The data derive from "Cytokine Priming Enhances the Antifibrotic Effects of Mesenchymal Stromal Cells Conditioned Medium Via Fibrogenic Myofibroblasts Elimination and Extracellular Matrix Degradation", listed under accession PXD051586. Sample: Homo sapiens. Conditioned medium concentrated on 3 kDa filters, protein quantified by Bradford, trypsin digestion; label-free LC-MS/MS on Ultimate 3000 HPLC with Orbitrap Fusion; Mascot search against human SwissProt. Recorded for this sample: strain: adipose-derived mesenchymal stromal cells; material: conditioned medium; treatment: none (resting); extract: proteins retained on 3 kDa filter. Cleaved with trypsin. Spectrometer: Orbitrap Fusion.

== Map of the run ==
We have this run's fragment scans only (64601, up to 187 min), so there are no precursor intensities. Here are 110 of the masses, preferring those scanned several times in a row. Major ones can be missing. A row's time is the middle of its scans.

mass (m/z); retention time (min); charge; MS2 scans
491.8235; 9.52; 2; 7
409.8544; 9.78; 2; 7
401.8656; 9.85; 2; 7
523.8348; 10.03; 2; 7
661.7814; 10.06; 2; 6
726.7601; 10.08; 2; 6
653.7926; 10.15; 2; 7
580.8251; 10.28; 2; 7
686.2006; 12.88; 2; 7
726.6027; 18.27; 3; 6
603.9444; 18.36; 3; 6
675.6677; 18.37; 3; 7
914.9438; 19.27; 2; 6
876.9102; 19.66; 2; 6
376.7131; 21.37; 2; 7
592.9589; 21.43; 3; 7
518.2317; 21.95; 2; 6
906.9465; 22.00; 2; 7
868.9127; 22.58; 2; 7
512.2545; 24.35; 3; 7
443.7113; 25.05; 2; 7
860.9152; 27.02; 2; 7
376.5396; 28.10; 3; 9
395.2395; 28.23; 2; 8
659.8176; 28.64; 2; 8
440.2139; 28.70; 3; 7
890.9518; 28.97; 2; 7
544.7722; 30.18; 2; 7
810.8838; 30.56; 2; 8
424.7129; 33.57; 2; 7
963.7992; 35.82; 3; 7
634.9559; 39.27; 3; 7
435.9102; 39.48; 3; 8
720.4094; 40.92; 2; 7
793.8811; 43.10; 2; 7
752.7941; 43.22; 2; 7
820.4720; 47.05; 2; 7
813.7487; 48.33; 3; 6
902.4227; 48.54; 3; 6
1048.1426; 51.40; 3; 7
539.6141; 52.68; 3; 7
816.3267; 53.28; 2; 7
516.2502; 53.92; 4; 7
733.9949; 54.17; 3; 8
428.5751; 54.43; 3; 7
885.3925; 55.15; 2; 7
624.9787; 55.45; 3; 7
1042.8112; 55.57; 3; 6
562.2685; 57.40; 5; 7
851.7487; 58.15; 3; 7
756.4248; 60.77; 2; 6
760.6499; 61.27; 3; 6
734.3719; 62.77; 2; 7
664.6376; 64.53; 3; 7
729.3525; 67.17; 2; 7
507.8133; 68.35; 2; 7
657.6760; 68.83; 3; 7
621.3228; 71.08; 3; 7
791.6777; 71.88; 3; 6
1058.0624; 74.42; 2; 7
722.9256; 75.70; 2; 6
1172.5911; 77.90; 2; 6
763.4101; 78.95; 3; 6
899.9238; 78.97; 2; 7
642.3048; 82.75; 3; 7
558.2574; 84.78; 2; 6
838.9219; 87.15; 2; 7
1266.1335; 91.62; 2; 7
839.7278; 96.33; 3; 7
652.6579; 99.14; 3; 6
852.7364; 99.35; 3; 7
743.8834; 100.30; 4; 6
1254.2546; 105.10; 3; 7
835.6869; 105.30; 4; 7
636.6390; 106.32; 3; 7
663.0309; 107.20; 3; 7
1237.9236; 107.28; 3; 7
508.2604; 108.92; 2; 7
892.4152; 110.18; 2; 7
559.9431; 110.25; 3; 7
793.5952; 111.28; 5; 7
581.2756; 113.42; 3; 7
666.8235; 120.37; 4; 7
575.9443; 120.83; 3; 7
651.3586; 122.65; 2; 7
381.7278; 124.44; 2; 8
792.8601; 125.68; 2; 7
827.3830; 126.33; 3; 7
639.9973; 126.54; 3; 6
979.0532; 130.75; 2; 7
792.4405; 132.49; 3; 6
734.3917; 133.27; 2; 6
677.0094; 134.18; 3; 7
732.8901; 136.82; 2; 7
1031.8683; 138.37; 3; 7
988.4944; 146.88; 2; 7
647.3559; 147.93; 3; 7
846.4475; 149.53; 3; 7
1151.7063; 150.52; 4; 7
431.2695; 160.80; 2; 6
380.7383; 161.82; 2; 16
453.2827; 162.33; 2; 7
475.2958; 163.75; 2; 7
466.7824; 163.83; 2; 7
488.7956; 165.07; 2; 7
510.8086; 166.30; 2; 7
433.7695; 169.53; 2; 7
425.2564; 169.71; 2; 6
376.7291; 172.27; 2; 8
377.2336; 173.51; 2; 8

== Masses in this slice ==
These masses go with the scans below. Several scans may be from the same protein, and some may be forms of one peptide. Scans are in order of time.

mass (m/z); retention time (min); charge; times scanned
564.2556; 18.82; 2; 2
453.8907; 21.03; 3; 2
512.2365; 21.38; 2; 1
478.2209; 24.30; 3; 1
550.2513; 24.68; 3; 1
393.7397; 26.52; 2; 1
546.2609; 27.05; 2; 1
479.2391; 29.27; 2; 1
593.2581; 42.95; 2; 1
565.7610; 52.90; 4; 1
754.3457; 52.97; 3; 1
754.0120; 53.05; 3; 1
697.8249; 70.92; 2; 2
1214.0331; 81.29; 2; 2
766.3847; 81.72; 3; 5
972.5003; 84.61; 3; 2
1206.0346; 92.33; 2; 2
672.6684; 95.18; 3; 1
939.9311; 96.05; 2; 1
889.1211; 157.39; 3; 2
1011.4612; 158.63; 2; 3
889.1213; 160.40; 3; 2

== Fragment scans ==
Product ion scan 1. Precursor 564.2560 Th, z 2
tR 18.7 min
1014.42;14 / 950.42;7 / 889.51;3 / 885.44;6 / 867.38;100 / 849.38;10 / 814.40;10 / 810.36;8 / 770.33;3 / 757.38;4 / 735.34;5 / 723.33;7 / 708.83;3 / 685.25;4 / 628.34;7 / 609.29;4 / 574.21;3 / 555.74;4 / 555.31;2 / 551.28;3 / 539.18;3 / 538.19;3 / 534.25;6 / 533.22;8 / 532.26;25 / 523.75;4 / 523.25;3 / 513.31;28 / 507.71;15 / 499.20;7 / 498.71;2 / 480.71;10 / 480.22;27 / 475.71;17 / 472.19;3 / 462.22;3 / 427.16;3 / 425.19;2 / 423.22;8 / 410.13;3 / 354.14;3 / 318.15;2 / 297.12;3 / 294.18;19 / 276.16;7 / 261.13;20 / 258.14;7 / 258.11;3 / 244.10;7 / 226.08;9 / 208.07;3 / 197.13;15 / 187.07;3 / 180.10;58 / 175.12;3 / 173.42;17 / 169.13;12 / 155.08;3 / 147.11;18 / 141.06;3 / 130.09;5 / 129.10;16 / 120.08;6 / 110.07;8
Candidate: LM[Oxidation]GSNEGEFK
P(correct): 99%
Protein: Collagen alpha-1(III) chain (COL3A1, P02461)
Assigned peaks: y1 147.11 | y2 294.18 | y3 423.22 | y5 609.29 | y6 723.33 | y7 810.36 | y8 867.38 | y9 1014.42 | y9²⁺ 507.71 | b2 261.13 | b3 318.15 | y1-H2O 129.10 | y1-NH3 130.09 | y8-H2O 849.38 | y8-H2O²⁺ 425.19 | y9-CH4SO 950.42 | y9-CH4SO²⁺ 475.71 | y9-H2O²⁺ 498.71 | y9-NH3²⁺ 499.20 | b2-CH4SO 197.13 | b8-CH4SO 770.33 | precursor-CH4SO²⁺ 532.26 | precursor-NH3²⁺ 555.74 | F immonium 120.08
Probably mixed in: ENAGEDPGLAR (2+, m/z 564.77): y1 175.12 | y5 513.31 | y6 628.34 | y7 757.38 | y8 814.40 | y9 885.44

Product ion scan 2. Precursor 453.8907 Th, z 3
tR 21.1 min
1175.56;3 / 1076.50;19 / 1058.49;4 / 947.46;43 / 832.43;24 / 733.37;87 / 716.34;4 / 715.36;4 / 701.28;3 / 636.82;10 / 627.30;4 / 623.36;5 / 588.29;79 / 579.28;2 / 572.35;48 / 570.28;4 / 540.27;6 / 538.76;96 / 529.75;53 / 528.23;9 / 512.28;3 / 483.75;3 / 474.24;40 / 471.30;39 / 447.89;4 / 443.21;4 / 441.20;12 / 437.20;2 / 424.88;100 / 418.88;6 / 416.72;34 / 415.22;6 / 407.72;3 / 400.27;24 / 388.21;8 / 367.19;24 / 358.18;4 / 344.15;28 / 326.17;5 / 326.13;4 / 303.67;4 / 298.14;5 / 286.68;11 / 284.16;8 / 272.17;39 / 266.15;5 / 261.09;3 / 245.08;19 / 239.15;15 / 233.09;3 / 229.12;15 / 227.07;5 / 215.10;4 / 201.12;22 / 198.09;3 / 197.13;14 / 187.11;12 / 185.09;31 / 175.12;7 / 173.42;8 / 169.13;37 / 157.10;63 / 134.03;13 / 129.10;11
Candidate: SPVEDVC[Carboxymethyl]TAKPR
P(correct): 99%
Protein: Antithrombin-III (SERPINC1, P41361, Bos taurus), a common contaminant
Assigned peaks: y1 175.12 | y2 272.17 | y3 400.27 | y4 471.30 | y5 572.35 | y5²⁺ 286.68 | y6 733.37 | y6²⁺ 367.19 | y7 832.43 | y7²⁺ 416.72 | y8 947.46 | y8²⁺ 474.24 | y9 1076.50 | y9²⁺ 538.76 | y10 1175.56 | y10²⁺ 588.29 | y11²⁺ 636.82 | y11³⁺ 424.88 | b2 185.09 | b3 284.16 | b5 528.23 | b6 627.30 | y6-H2O 715.36 | y6-NH3 716.34 | y6-H2O²⁺ 358.18 | y7-H2O²⁺ 407.72 | y9-H2O 1058.49 | y9-H2O²⁺ 529.75 | y10-H2O²⁺ 579.28 | b3-H2O 266.15 | a2 157.10 | precursor-H2O³⁺ 447.89 | int. PV-CO 169.13 | int. DV-CO 187.11 | int. PV 197.13 | int. VE-CO 201.12 | int. DV 215.10 | int. ED-H2O 227.07 | int. VE 229.12 | int. VC[Carboxymethyl]-CO 233.09 | int. ED 245.08 | int. VC[Carboxymethyl] 261.09 | int. VED-H2O 326.13 | int. PVE 326.17 | int. VED 344.15 | int. PVED 441.20 | int. VEDV 443.21 | int. PVEDV 540.27 | int. PVEDVC[Carboxymethyl] 701.28

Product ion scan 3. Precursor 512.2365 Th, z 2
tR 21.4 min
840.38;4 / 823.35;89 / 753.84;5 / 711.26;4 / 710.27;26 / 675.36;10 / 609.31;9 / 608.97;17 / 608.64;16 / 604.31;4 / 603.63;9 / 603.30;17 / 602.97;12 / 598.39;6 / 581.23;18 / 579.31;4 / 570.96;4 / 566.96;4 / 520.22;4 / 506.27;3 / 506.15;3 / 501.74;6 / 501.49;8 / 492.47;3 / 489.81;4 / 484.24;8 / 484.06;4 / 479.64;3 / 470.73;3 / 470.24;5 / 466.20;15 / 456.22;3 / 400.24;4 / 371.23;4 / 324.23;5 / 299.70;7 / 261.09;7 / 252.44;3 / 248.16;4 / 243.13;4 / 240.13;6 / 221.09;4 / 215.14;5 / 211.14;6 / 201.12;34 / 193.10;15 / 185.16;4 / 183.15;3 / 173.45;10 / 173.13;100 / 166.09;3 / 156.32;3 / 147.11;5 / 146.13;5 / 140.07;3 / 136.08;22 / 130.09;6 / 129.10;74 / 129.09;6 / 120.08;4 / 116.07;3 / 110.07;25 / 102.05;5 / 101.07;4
Candidate: TVLEDGC[Carboxymethyl]TK
P(correct): 99%
Protein: Collagen alpha-1(III) chain (COL3A1, P02461)
Assigned peaks: y1 147.11 | y2 248.16 | y4 466.20 | y5 581.23 | y6 710.27 | y7 823.35 | b2 201.12 | y1-H2O 129.10 | y1-NH3 130.09 | a2 173.13 | int. LE-CO 215.14 | int. LE 243.13 | E immonium 102.05

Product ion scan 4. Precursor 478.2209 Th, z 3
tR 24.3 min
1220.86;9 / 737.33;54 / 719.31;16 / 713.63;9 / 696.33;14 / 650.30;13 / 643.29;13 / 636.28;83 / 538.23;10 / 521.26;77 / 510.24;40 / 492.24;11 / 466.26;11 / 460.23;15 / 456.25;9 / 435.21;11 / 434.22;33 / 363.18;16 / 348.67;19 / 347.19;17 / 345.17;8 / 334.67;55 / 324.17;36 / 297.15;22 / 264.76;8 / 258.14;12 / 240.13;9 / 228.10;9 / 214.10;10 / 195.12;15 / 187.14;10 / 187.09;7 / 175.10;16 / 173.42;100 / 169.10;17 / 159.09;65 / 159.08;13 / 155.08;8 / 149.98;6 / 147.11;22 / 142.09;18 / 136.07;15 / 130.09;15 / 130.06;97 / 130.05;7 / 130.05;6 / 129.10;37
Candidate: K[Carboxymethyl]HWWTDSSAEK
P(correct): 70%
Protein: Collagen alpha-1(III) chain (COL3A1, P02461), if the peptide is right
Assigned peaks: y1 147.11 | y3 347.19 | y4 434.22 | y5 521.26 | y6 636.28 | y7 737.33 | b2 324.17 | b3 510.24 | b4 696.33 | b4²⁺ 348.67 | y1-H2O 129.10 | y1-NH3 130.09 | y2-H2O 258.14 | b3-H2O 492.24 | int. SA 159.08 | W immonium 159.09

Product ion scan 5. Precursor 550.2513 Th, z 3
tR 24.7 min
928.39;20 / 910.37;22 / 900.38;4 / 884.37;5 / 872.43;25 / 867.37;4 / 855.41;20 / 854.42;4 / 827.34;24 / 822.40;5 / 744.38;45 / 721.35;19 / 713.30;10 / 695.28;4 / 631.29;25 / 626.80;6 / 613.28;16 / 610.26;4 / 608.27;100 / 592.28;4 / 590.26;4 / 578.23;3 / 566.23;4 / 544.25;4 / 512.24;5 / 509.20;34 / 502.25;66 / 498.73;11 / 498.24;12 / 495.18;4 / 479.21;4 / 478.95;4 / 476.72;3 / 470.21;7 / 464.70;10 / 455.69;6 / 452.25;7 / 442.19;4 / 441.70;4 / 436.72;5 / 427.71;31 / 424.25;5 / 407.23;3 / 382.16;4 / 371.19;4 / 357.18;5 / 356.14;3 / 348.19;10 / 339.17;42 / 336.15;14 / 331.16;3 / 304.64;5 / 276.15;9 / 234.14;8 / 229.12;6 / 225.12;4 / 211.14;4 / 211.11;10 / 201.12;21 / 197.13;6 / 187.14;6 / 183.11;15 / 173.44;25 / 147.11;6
Candidate: FNAHGDANTIVC[Carboxymethyl]NSK
P(correct): 99%
Protein: Galectin-1 (LGALS1, P09382)
Assigned peaks: y1 147.11 | y2 234.14 | y3 348.19 | y4 509.20 | y5 608.27 | y5²⁺ 304.64 | y6 721.35 | y7 822.40 | y11²⁺ 590.26 | b4 470.21 | b7 713.30 | b8 827.34 | b9 928.39 | b9²⁺ 464.70 | y3-NH3 331.16 | b7-H2O 695.28 | b9-H2O 910.37 | b9-H2O²⁺ 455.69 | b10-H2O²⁺ 512.24 | precursor-H2O³⁺ 544.25

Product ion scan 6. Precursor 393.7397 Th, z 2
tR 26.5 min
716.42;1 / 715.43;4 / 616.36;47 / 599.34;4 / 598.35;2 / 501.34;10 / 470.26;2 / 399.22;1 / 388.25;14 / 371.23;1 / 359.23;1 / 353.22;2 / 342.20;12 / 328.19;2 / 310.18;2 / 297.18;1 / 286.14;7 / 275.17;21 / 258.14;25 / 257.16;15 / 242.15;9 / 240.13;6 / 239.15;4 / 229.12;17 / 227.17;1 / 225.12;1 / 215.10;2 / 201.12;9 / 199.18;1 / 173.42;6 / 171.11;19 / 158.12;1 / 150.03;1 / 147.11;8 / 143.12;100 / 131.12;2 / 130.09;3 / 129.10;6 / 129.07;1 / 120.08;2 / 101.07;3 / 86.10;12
Candidate: AVDLIQK
P(correct): 95%
Protein: Complement C4-A (C4A, P0C0L4) (or a close relative)
Assigned peaks: y1 147.11 | y2 275.17 | y3 388.25 | y4 501.34 | y5 616.36 | y6 715.43 | b2 171.11 | b3 286.14 | b4 399.22 | y1-H2O 129.10 | y1-NH3 130.09 | y2-H2O 257.16 | y3-NH3 371.23 | y5-H2O 598.35 | y5-NH3 599.34 | a2 143.12 | a3 258.14 | int. LI-CO 199.18 | int. DL-CO 201.12 | int. VD 215.10 | int. LI 227.17 | int. DL 229.12 | int. IQ 242.15 | int. VDL 328.19 | int. DLI 342.20 | int. DLIQ 470.26 | L/I immonium 86.10 | Q immonium 101.07

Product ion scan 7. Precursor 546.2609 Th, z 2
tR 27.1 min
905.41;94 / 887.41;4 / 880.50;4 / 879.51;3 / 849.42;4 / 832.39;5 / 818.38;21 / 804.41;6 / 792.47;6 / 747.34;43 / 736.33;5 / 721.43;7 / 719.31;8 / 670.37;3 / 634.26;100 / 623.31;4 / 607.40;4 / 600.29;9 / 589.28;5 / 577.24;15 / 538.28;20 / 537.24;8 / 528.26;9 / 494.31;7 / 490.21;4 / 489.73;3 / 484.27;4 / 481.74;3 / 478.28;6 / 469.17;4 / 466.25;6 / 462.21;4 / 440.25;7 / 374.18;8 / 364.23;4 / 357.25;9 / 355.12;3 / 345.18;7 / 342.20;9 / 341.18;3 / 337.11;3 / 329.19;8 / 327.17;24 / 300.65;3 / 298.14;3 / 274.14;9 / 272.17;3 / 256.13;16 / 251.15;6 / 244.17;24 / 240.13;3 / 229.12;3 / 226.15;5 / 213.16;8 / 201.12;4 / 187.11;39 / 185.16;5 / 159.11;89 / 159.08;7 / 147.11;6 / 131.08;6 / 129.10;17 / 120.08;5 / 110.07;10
Candidate: SVSALGSC[Carboxymethyl]GPR
P(correct): 99%
Assigned peaks: y3 329.19 | y4 490.21 | y5 577.24 | y6 634.26 | y7 747.34 | y7²⁺ 374.18 | y8 818.38 | y9 905.41 | b2 187.11 | b3 274.14 | b4 345.18 | y9-H2O 887.41 | b3-H2O 256.13 | b4-H2O 327.17 | b5-H2O 440.25 | a2 159.11 | int. SA-CO 131.08 | int. SA 159.08

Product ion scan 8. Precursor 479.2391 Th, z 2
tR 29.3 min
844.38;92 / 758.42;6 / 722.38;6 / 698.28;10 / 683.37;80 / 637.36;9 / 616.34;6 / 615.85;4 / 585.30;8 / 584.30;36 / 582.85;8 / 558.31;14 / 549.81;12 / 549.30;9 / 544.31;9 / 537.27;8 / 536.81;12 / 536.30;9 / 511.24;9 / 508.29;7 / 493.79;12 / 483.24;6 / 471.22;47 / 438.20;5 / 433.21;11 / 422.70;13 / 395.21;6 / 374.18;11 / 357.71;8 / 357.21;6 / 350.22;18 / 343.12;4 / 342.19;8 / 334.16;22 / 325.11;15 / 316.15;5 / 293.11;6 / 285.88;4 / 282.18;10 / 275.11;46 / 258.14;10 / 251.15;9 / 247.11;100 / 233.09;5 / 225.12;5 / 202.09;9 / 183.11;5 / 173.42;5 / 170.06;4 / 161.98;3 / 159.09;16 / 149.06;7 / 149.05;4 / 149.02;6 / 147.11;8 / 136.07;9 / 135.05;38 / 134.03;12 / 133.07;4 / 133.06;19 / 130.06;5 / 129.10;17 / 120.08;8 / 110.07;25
Candidate: no confident match

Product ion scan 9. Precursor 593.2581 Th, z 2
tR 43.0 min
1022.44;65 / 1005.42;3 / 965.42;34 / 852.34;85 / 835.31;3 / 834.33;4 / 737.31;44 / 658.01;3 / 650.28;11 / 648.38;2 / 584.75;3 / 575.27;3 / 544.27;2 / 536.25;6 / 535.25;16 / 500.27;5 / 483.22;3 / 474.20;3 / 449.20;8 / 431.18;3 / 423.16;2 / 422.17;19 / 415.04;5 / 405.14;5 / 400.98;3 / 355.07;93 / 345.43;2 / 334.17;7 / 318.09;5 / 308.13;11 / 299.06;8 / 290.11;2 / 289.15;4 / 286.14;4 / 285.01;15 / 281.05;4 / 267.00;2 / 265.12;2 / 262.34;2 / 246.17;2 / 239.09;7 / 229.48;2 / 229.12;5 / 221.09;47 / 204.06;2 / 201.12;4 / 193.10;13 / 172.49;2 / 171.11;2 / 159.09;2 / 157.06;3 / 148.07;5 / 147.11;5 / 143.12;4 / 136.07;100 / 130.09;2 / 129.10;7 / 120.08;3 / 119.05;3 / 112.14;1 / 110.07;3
Candidate: YGLDSDLNC[Carboxymethyl]K
P(correct): 99%
Protein: Pigment epithelium-derived factor (SERPINF1, Q95121, Bos taurus), a common contaminant
Assigned peaks: y1 147.11 | y2 308.13 | y3 422.17 | y4 535.25 | y5 650.28 | y6 737.31 | y7 852.34 | y8 965.42 | y8²⁺ 483.22 | y9 1022.44 | b2 221.09 | b3 334.17 | b4 449.20 | y1-H2O 129.10 | y1-NH3 130.09 | y2-H2O 290.11 | y3-NH3 405.14 | y7-H2O 834.33 | y7-NH3 835.31 | y8-H2O²⁺ 474.20 | y9-NH3 1005.42 | a2 193.10 | precursor-NH3²⁺ 584.75 | int. GL-CO 143.12 | int. GL 171.11 | int. LD-CO 201.12 | int. LD 229.12 | int. GLD 286.14 | int. DSD 318.09 | Y immonium 136.07

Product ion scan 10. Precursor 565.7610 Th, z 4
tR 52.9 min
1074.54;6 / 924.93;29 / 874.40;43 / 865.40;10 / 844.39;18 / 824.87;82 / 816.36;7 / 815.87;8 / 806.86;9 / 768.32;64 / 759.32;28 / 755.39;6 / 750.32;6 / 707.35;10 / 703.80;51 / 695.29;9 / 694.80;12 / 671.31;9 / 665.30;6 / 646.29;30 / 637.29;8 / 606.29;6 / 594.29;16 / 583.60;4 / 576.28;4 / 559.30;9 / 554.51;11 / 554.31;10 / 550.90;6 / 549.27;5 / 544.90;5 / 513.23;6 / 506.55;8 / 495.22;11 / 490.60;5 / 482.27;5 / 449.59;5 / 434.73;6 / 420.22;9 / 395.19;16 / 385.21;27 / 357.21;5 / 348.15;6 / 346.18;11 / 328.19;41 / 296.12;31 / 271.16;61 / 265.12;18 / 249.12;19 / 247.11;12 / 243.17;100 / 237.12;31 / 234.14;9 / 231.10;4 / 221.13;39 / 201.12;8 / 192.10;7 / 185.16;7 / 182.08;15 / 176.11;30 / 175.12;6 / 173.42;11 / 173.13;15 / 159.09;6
Candidate: FTYTVLEDGC[Carboxymethyl]TKHTGEWSK
P(correct): 99%
Protein: Collagen alpha-1(III) chain (COL3A1, P02461)
Assigned peaks: y2 234.14 | y3 420.22 | y4 549.27 | y5 606.29 | y7 844.39 | y11²⁺ 646.29 | y12²⁺ 703.80 | y13²⁺ 768.32 | y14²⁺ 824.87 | y15²⁺ 874.40 | y16²⁺ 924.93 | y17³⁺ 671.31 | b2 249.12 | b4 513.23 | y11-H2O²⁺ 637.29 | y12-H2O²⁺ 694.80 | y12-NH3²⁺ 695.29 | y13-H2O²⁺ 759.32 | y14-H2O²⁺ 815.87 | y14-NH3²⁺ 816.36 | y15-H2O²⁺ 865.40 | b4-H2O 495.22 | b5-H2O 594.29 | a2 221.13 | int. TV-CO 173.13 | int. TV 201.12 | int. TY-CO 237.12 | int. TY-H2O 247.11 | int. TY 265.12 | W immonium 159.09

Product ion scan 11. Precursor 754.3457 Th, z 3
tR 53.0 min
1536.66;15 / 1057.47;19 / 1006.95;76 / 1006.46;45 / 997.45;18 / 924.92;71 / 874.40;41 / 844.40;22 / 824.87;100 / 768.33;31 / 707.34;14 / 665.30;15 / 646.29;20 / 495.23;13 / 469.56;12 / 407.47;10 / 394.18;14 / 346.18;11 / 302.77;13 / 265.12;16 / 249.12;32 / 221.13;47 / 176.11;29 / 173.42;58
Candidate: FTYTVLEDGC[Carboxymethyl]TKHTGEWSK with an M+1 precursor
P(correct): 99%
Protein: Collagen alpha-1(III) chain (COL3A1, P02461)
Assigned peaks: y6 707.34 | y7 844.40 | y11²⁺ 646.29 | y13²⁺ 768.33 | y14²⁺ 824.87 | y15²⁺ 874.40 | y16²⁺ 924.92 | y17²⁺ 1006.46 | b2 249.12 | b18²⁺ 1057.47 | y17-H2O²⁺ 997.45 | b3-H2O 394.18 | b4-H2O 495.23 | b13-NH3 1536.66 | a2 221.13 | int. TY 265.12 | y17²⁺ iso1 1006.95

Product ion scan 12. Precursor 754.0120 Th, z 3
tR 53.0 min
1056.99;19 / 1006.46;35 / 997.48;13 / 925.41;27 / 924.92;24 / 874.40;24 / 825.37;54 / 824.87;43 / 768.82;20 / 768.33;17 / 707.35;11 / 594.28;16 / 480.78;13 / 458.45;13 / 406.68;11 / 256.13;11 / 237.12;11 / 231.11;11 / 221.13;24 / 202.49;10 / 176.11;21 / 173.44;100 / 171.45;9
The same neutral mass as scan 10, in a different charge state and at about the same time. The peaks in common include that scan's y13²⁺, y14²⁺, y15²⁺ and y16²⁺.
Candidate: FTYTVLEDGC[Carboxymethyl]TKHTGEWSK
P(correct): 90%
Protein: Collagen alpha-1(III) chain (COL3A1, P02461)
Assigned peaks: y13²⁺ 768.33 | y14²⁺ 824.87 | y15²⁺ 874.40 | y16²⁺ 924.92 | y17²⁺ 1006.46 | y18²⁺ 1056.99 | b2-H2O 231.11 | a2 221.13 | y14²⁺ iso1 825.37

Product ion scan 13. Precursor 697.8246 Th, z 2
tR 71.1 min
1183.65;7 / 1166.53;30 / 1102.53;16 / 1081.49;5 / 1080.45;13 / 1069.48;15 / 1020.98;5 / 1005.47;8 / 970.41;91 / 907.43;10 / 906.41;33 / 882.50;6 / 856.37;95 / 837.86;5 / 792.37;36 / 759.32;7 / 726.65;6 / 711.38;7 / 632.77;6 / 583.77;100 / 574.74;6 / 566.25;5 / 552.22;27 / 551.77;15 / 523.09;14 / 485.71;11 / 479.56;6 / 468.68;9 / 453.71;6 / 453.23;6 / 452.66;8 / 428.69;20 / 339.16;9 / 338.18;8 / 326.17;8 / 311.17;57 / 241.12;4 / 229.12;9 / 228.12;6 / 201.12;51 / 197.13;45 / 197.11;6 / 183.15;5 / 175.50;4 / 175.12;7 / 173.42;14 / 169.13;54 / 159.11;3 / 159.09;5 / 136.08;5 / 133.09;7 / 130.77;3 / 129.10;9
Candidate: DIPVNPM[Oxidation]C[Carboxymethyl]IYR
P(correct): 99%
Protein: Antithrombin-III (SERPINC1, P41361, Bos taurus), a common contaminant
Assigned peaks: y1 175.12 | y2 338.18 | y5 759.32 | y6 856.37 | y6²⁺ 428.69 | y7 970.41 | y7²⁺ 485.71 | y8 1069.48 | y9 1166.53 | y9²⁺ 583.77 | b2 229.12 | b3 326.17 | y6-CH4SO 792.37 | y7-CH4SO 906.41 | y7-CH4SO²⁺ 453.71 | y8-CH4SO 1005.47 | y9-CH4SO 1102.53 | y9-CH4SO²⁺ 551.77 | a2 201.12 | int. PV-CO 169.13 | int. PV 197.13 | int. PVN 311.17 | Y immonium 136.08

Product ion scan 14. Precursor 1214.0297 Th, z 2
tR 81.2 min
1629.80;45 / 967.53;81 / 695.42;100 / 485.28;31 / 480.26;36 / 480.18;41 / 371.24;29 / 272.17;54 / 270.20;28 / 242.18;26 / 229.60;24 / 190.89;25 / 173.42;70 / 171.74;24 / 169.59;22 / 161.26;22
Candidate: VFC[Carboxymethyl]NM[Oxidation]ETGETC[Carboxymethyl]ISANPLNVPR
P(correct): 90%
Protein: Collagen alpha-1(III) chain (COL3A1, P02461)
Assigned peaks: y2 272.17 | y3 371.24 | y4 485.28 | y6 695.42 | y9 967.53 | y15 1629.80

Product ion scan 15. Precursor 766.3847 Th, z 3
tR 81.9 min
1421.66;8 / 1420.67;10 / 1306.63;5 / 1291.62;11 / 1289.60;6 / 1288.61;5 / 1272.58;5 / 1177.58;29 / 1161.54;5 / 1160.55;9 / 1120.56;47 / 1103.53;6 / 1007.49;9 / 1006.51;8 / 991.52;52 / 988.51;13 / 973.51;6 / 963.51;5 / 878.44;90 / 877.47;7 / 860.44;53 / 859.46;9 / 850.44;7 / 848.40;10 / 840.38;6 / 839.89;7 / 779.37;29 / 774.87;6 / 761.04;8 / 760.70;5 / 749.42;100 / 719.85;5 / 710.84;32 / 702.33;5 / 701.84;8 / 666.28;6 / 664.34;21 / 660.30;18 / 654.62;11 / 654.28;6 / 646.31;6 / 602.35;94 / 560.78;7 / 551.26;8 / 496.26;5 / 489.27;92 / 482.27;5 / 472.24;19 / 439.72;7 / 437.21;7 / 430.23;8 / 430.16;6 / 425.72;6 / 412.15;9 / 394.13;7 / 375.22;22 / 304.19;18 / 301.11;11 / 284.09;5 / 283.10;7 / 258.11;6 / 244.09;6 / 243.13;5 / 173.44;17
Candidate: unknown

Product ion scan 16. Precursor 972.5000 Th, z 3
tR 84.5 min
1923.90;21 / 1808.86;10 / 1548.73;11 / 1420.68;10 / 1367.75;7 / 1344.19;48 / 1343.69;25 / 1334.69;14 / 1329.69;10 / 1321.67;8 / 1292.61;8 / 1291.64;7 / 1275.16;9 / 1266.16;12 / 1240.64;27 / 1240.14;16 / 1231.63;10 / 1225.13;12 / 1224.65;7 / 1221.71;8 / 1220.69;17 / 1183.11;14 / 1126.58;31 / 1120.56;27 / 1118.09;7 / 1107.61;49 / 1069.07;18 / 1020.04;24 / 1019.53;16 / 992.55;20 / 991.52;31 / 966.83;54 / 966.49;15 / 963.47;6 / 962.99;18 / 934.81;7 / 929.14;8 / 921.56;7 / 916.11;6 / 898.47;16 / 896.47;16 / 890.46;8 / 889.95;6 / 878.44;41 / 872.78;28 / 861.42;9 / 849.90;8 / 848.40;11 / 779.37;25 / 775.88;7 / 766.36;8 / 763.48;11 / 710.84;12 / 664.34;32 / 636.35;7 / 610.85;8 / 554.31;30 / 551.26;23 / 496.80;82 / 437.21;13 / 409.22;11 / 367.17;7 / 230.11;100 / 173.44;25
Candidate: no reliable match

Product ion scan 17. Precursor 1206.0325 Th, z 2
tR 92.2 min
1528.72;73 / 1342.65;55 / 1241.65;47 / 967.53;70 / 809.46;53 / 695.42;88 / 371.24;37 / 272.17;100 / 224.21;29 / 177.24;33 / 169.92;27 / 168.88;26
Compared with scan 14, this peptide measures about 15.99 Da lighter. The peaks in common include scan 14's y2, y3, y6 and y9.
Candidate: VFC[Carboxymethyl]NMETGETC[Carboxymethyl]ISANPLNVPR
P(correct): 90%
Protein: Collagen alpha-1(III) chain (COL3A1, P02461)
Assigned peaks: y2 272.17 | y3 371.24 | y6 695.42 | y7 809.46 | y9 967.53 | y14 1528.72

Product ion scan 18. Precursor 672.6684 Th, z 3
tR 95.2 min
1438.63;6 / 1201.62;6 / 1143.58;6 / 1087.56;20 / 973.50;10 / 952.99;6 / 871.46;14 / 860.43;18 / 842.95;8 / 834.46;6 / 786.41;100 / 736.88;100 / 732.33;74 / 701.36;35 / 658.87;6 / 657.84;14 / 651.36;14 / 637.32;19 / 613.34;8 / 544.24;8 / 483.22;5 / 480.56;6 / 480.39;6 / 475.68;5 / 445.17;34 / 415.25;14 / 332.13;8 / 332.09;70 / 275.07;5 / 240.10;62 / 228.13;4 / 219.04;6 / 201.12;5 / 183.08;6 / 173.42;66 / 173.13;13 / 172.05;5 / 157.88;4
Candidate: [Acetyl]-AC[Carboxymethyl]GLVASNLNLKPGEC[Carboxymethyl]LR
P(correct): 99%
Protein: Galectin-1 (LGALS1, P09382)
Assigned peaks: y6 732.33 | y7 860.43 | y8 973.50 | y9 1087.56 | y11²⁺ 657.84 | y12²⁺ 701.36 | y13²⁺ 736.88 | y14²⁺ 786.41 | y15²⁺ 842.95 | y16²⁺ 871.46 | b2 275.07 | b3 332.09 | b4 445.17 | b5 544.24 | int. C[Carboxymethyl]G 219.04 | int. NL 228.13

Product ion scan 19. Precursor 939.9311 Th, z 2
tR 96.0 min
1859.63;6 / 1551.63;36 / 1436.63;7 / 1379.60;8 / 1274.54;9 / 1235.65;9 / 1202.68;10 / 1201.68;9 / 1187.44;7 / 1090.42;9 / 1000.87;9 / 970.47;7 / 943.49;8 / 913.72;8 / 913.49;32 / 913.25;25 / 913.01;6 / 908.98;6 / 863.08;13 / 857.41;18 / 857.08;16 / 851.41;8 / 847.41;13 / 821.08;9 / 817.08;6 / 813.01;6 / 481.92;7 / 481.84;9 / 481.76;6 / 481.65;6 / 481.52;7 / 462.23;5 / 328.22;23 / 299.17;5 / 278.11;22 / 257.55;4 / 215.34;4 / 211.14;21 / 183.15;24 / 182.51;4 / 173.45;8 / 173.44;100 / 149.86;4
Candidate: YNLAIEEHC[Carboxymethyl]TFGDPIV
P(correct): 90%
Protein: Cathepsin Z (CTSZ, Q9UBR2)
Assigned peaks: y3 328.22 | b2 278.11 | b4 462.23 | b8 970.47 | b11 1379.60 | b12 1436.63 | b13 1551.63

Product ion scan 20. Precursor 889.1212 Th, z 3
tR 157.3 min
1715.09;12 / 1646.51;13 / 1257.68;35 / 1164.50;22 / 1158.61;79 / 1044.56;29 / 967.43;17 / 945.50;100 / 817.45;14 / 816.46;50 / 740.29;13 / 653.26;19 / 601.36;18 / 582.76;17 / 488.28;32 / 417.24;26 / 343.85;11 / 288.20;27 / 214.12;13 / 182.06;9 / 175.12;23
Candidate: YSC[Carboxymethyl]QLNQVQSLIVSVESQLAEIR
P(correct): 90%
Assigned peaks: y1 175.12 | y2 288.20 | y3 417.24 | y4 488.28 | y5 601.36 | y7 816.46 | y8 945.50 | y9 1044.56 | b5 653.26

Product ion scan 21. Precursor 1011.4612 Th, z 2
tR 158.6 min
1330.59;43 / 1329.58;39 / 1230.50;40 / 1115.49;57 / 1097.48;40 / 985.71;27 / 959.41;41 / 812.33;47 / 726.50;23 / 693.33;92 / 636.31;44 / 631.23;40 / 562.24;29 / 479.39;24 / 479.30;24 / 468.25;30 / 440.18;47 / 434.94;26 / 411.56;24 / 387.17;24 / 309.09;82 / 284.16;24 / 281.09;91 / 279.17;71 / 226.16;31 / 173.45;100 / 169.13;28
Candidate: DIGGPDQEFGVDVGPVC[Carboxymethyl]FL
P(correct): 90%
Protein: Collagen alpha-1(III) chain (COL3A1, P02461)
Assigned peaks: y2 279.17 | y3 440.18 | y5 636.31 | y6 693.33 | b8 812.33 | b9 959.41 | b11 1115.49 | b13 1329.58 | b11-H2O 1097.48 | int. C[Carboxymethyl]F-CO 281.09 | int. C[Carboxymethyl]F 309.09 | b13 iso1 1330.59

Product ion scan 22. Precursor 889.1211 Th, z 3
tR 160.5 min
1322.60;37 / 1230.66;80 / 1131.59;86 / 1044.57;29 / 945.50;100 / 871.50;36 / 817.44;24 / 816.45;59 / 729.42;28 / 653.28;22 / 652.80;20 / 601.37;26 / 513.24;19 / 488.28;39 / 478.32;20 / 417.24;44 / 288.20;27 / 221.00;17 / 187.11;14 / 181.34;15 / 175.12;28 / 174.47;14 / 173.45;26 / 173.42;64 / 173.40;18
Same precursor as scan 20, but 3 min later. Shared peaks include that scan's y1, y2, y3, y4, y5, y7, y8 and y9.
Candidate: YSC[Carboxymethyl]QLNQVQSLIVSVESQLAEIR
P(correct): 99%
Assigned peaks: y1 175.12 | y2 288.20 | y3 417.24 | y4 488.28 | y5 601.37 | y6 729.42 | y7 816.45 | y8 945.50 | y9 1044.57 | y10 1131.59 | y11 1230.66 | b11 1322.60 | int. VS 187.11

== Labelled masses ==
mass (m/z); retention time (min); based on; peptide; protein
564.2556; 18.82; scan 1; LM[Oxidation]GSNEGEFK; COL3A1
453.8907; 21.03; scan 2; SPVEDVC[Carboxymethyl]TAKPR; SERPINC1 of Bos taurus, a contaminant
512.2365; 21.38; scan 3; TVLEDGC[Carboxymethyl]TK; COL3A1
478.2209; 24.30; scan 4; K[Carboxymethyl]HWWTDSSAEK (uncertain); COL3A1, if the peptide is right
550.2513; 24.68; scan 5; FNAHGDANTIVC[Carboxymethyl]NSK; LGALS1
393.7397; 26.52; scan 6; AVDLIQK; C4A (or a close relative)
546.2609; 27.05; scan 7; SVSALGSC[Carboxymethyl]GPR; -
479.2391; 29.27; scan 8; no label; -
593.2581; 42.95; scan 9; YGLDSDLNC[Carboxymethyl]K; SERPINF1 of Bos taurus, a contaminant
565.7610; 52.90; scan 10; FTYTVLEDGC[Carboxymethyl]TKHTGEWSK; COL3A1
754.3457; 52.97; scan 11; FTYTVLEDGC[Carboxymethyl]TKHTGEWSK with an M+1 precursor; COL3A1
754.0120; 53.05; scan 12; FTYTVLEDGC[Carboxymethyl]TKHTGEWSK; COL3A1
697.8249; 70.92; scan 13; DIPVNPM[Oxidation]C[Carboxymethyl]IYR; SERPINC1 of Bos taurus, a contaminant
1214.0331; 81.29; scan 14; VFC[Carboxymethyl]NM[Oxidation]ETGETC[Carboxymethyl]ISANPLNVPR; COL3A1
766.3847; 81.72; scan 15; no label; -
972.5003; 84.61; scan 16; no label; -
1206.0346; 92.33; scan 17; VFC[Carboxymethyl]NMETGETC[Carboxymethyl]ISANPLNVPR; COL3A1
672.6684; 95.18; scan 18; [Acetyl]-AC[Carboxymethyl]GLVASNLNLKPGEC[Carboxymethyl]LR; LGALS1
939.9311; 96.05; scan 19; YNLAIEEHC[Carboxymethyl]TFGDPIV; CTSZ
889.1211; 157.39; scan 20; YSC[Carboxymethyl]QLNQVQSLIVSVESQLAEIR; -
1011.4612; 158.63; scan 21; DIGGPDQEFGVDVGPVC[Carboxymethyl]FL; COL3A1
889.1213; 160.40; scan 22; YSC[Carboxymethyl]QLNQVQSLIVSVESQLAEIR; -

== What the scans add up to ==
- Scans 1, 3, 10, 11, 12, 14, 17 and 21: 5 peptides of Collagen alpha-1(III) chain (COL3A1, P02461). These scans cover residues 1292-1312, 1392-1401, 1408-1426 and 1448-1466 of its 1466 residues. Scan 4 may belong here too.
- Scans 2 and 13: 2 peptides of Antithrombin-III (SERPINC1, P41361, Bos taurus), a common contaminant. These scans cover residues 35-57 of its 465 residues.
- Scans 5 and 18: 2 peptides of Galectin-1 (LGALS1, P09382). These scans cover residues 2-19 and 50-64 of its 135 residues.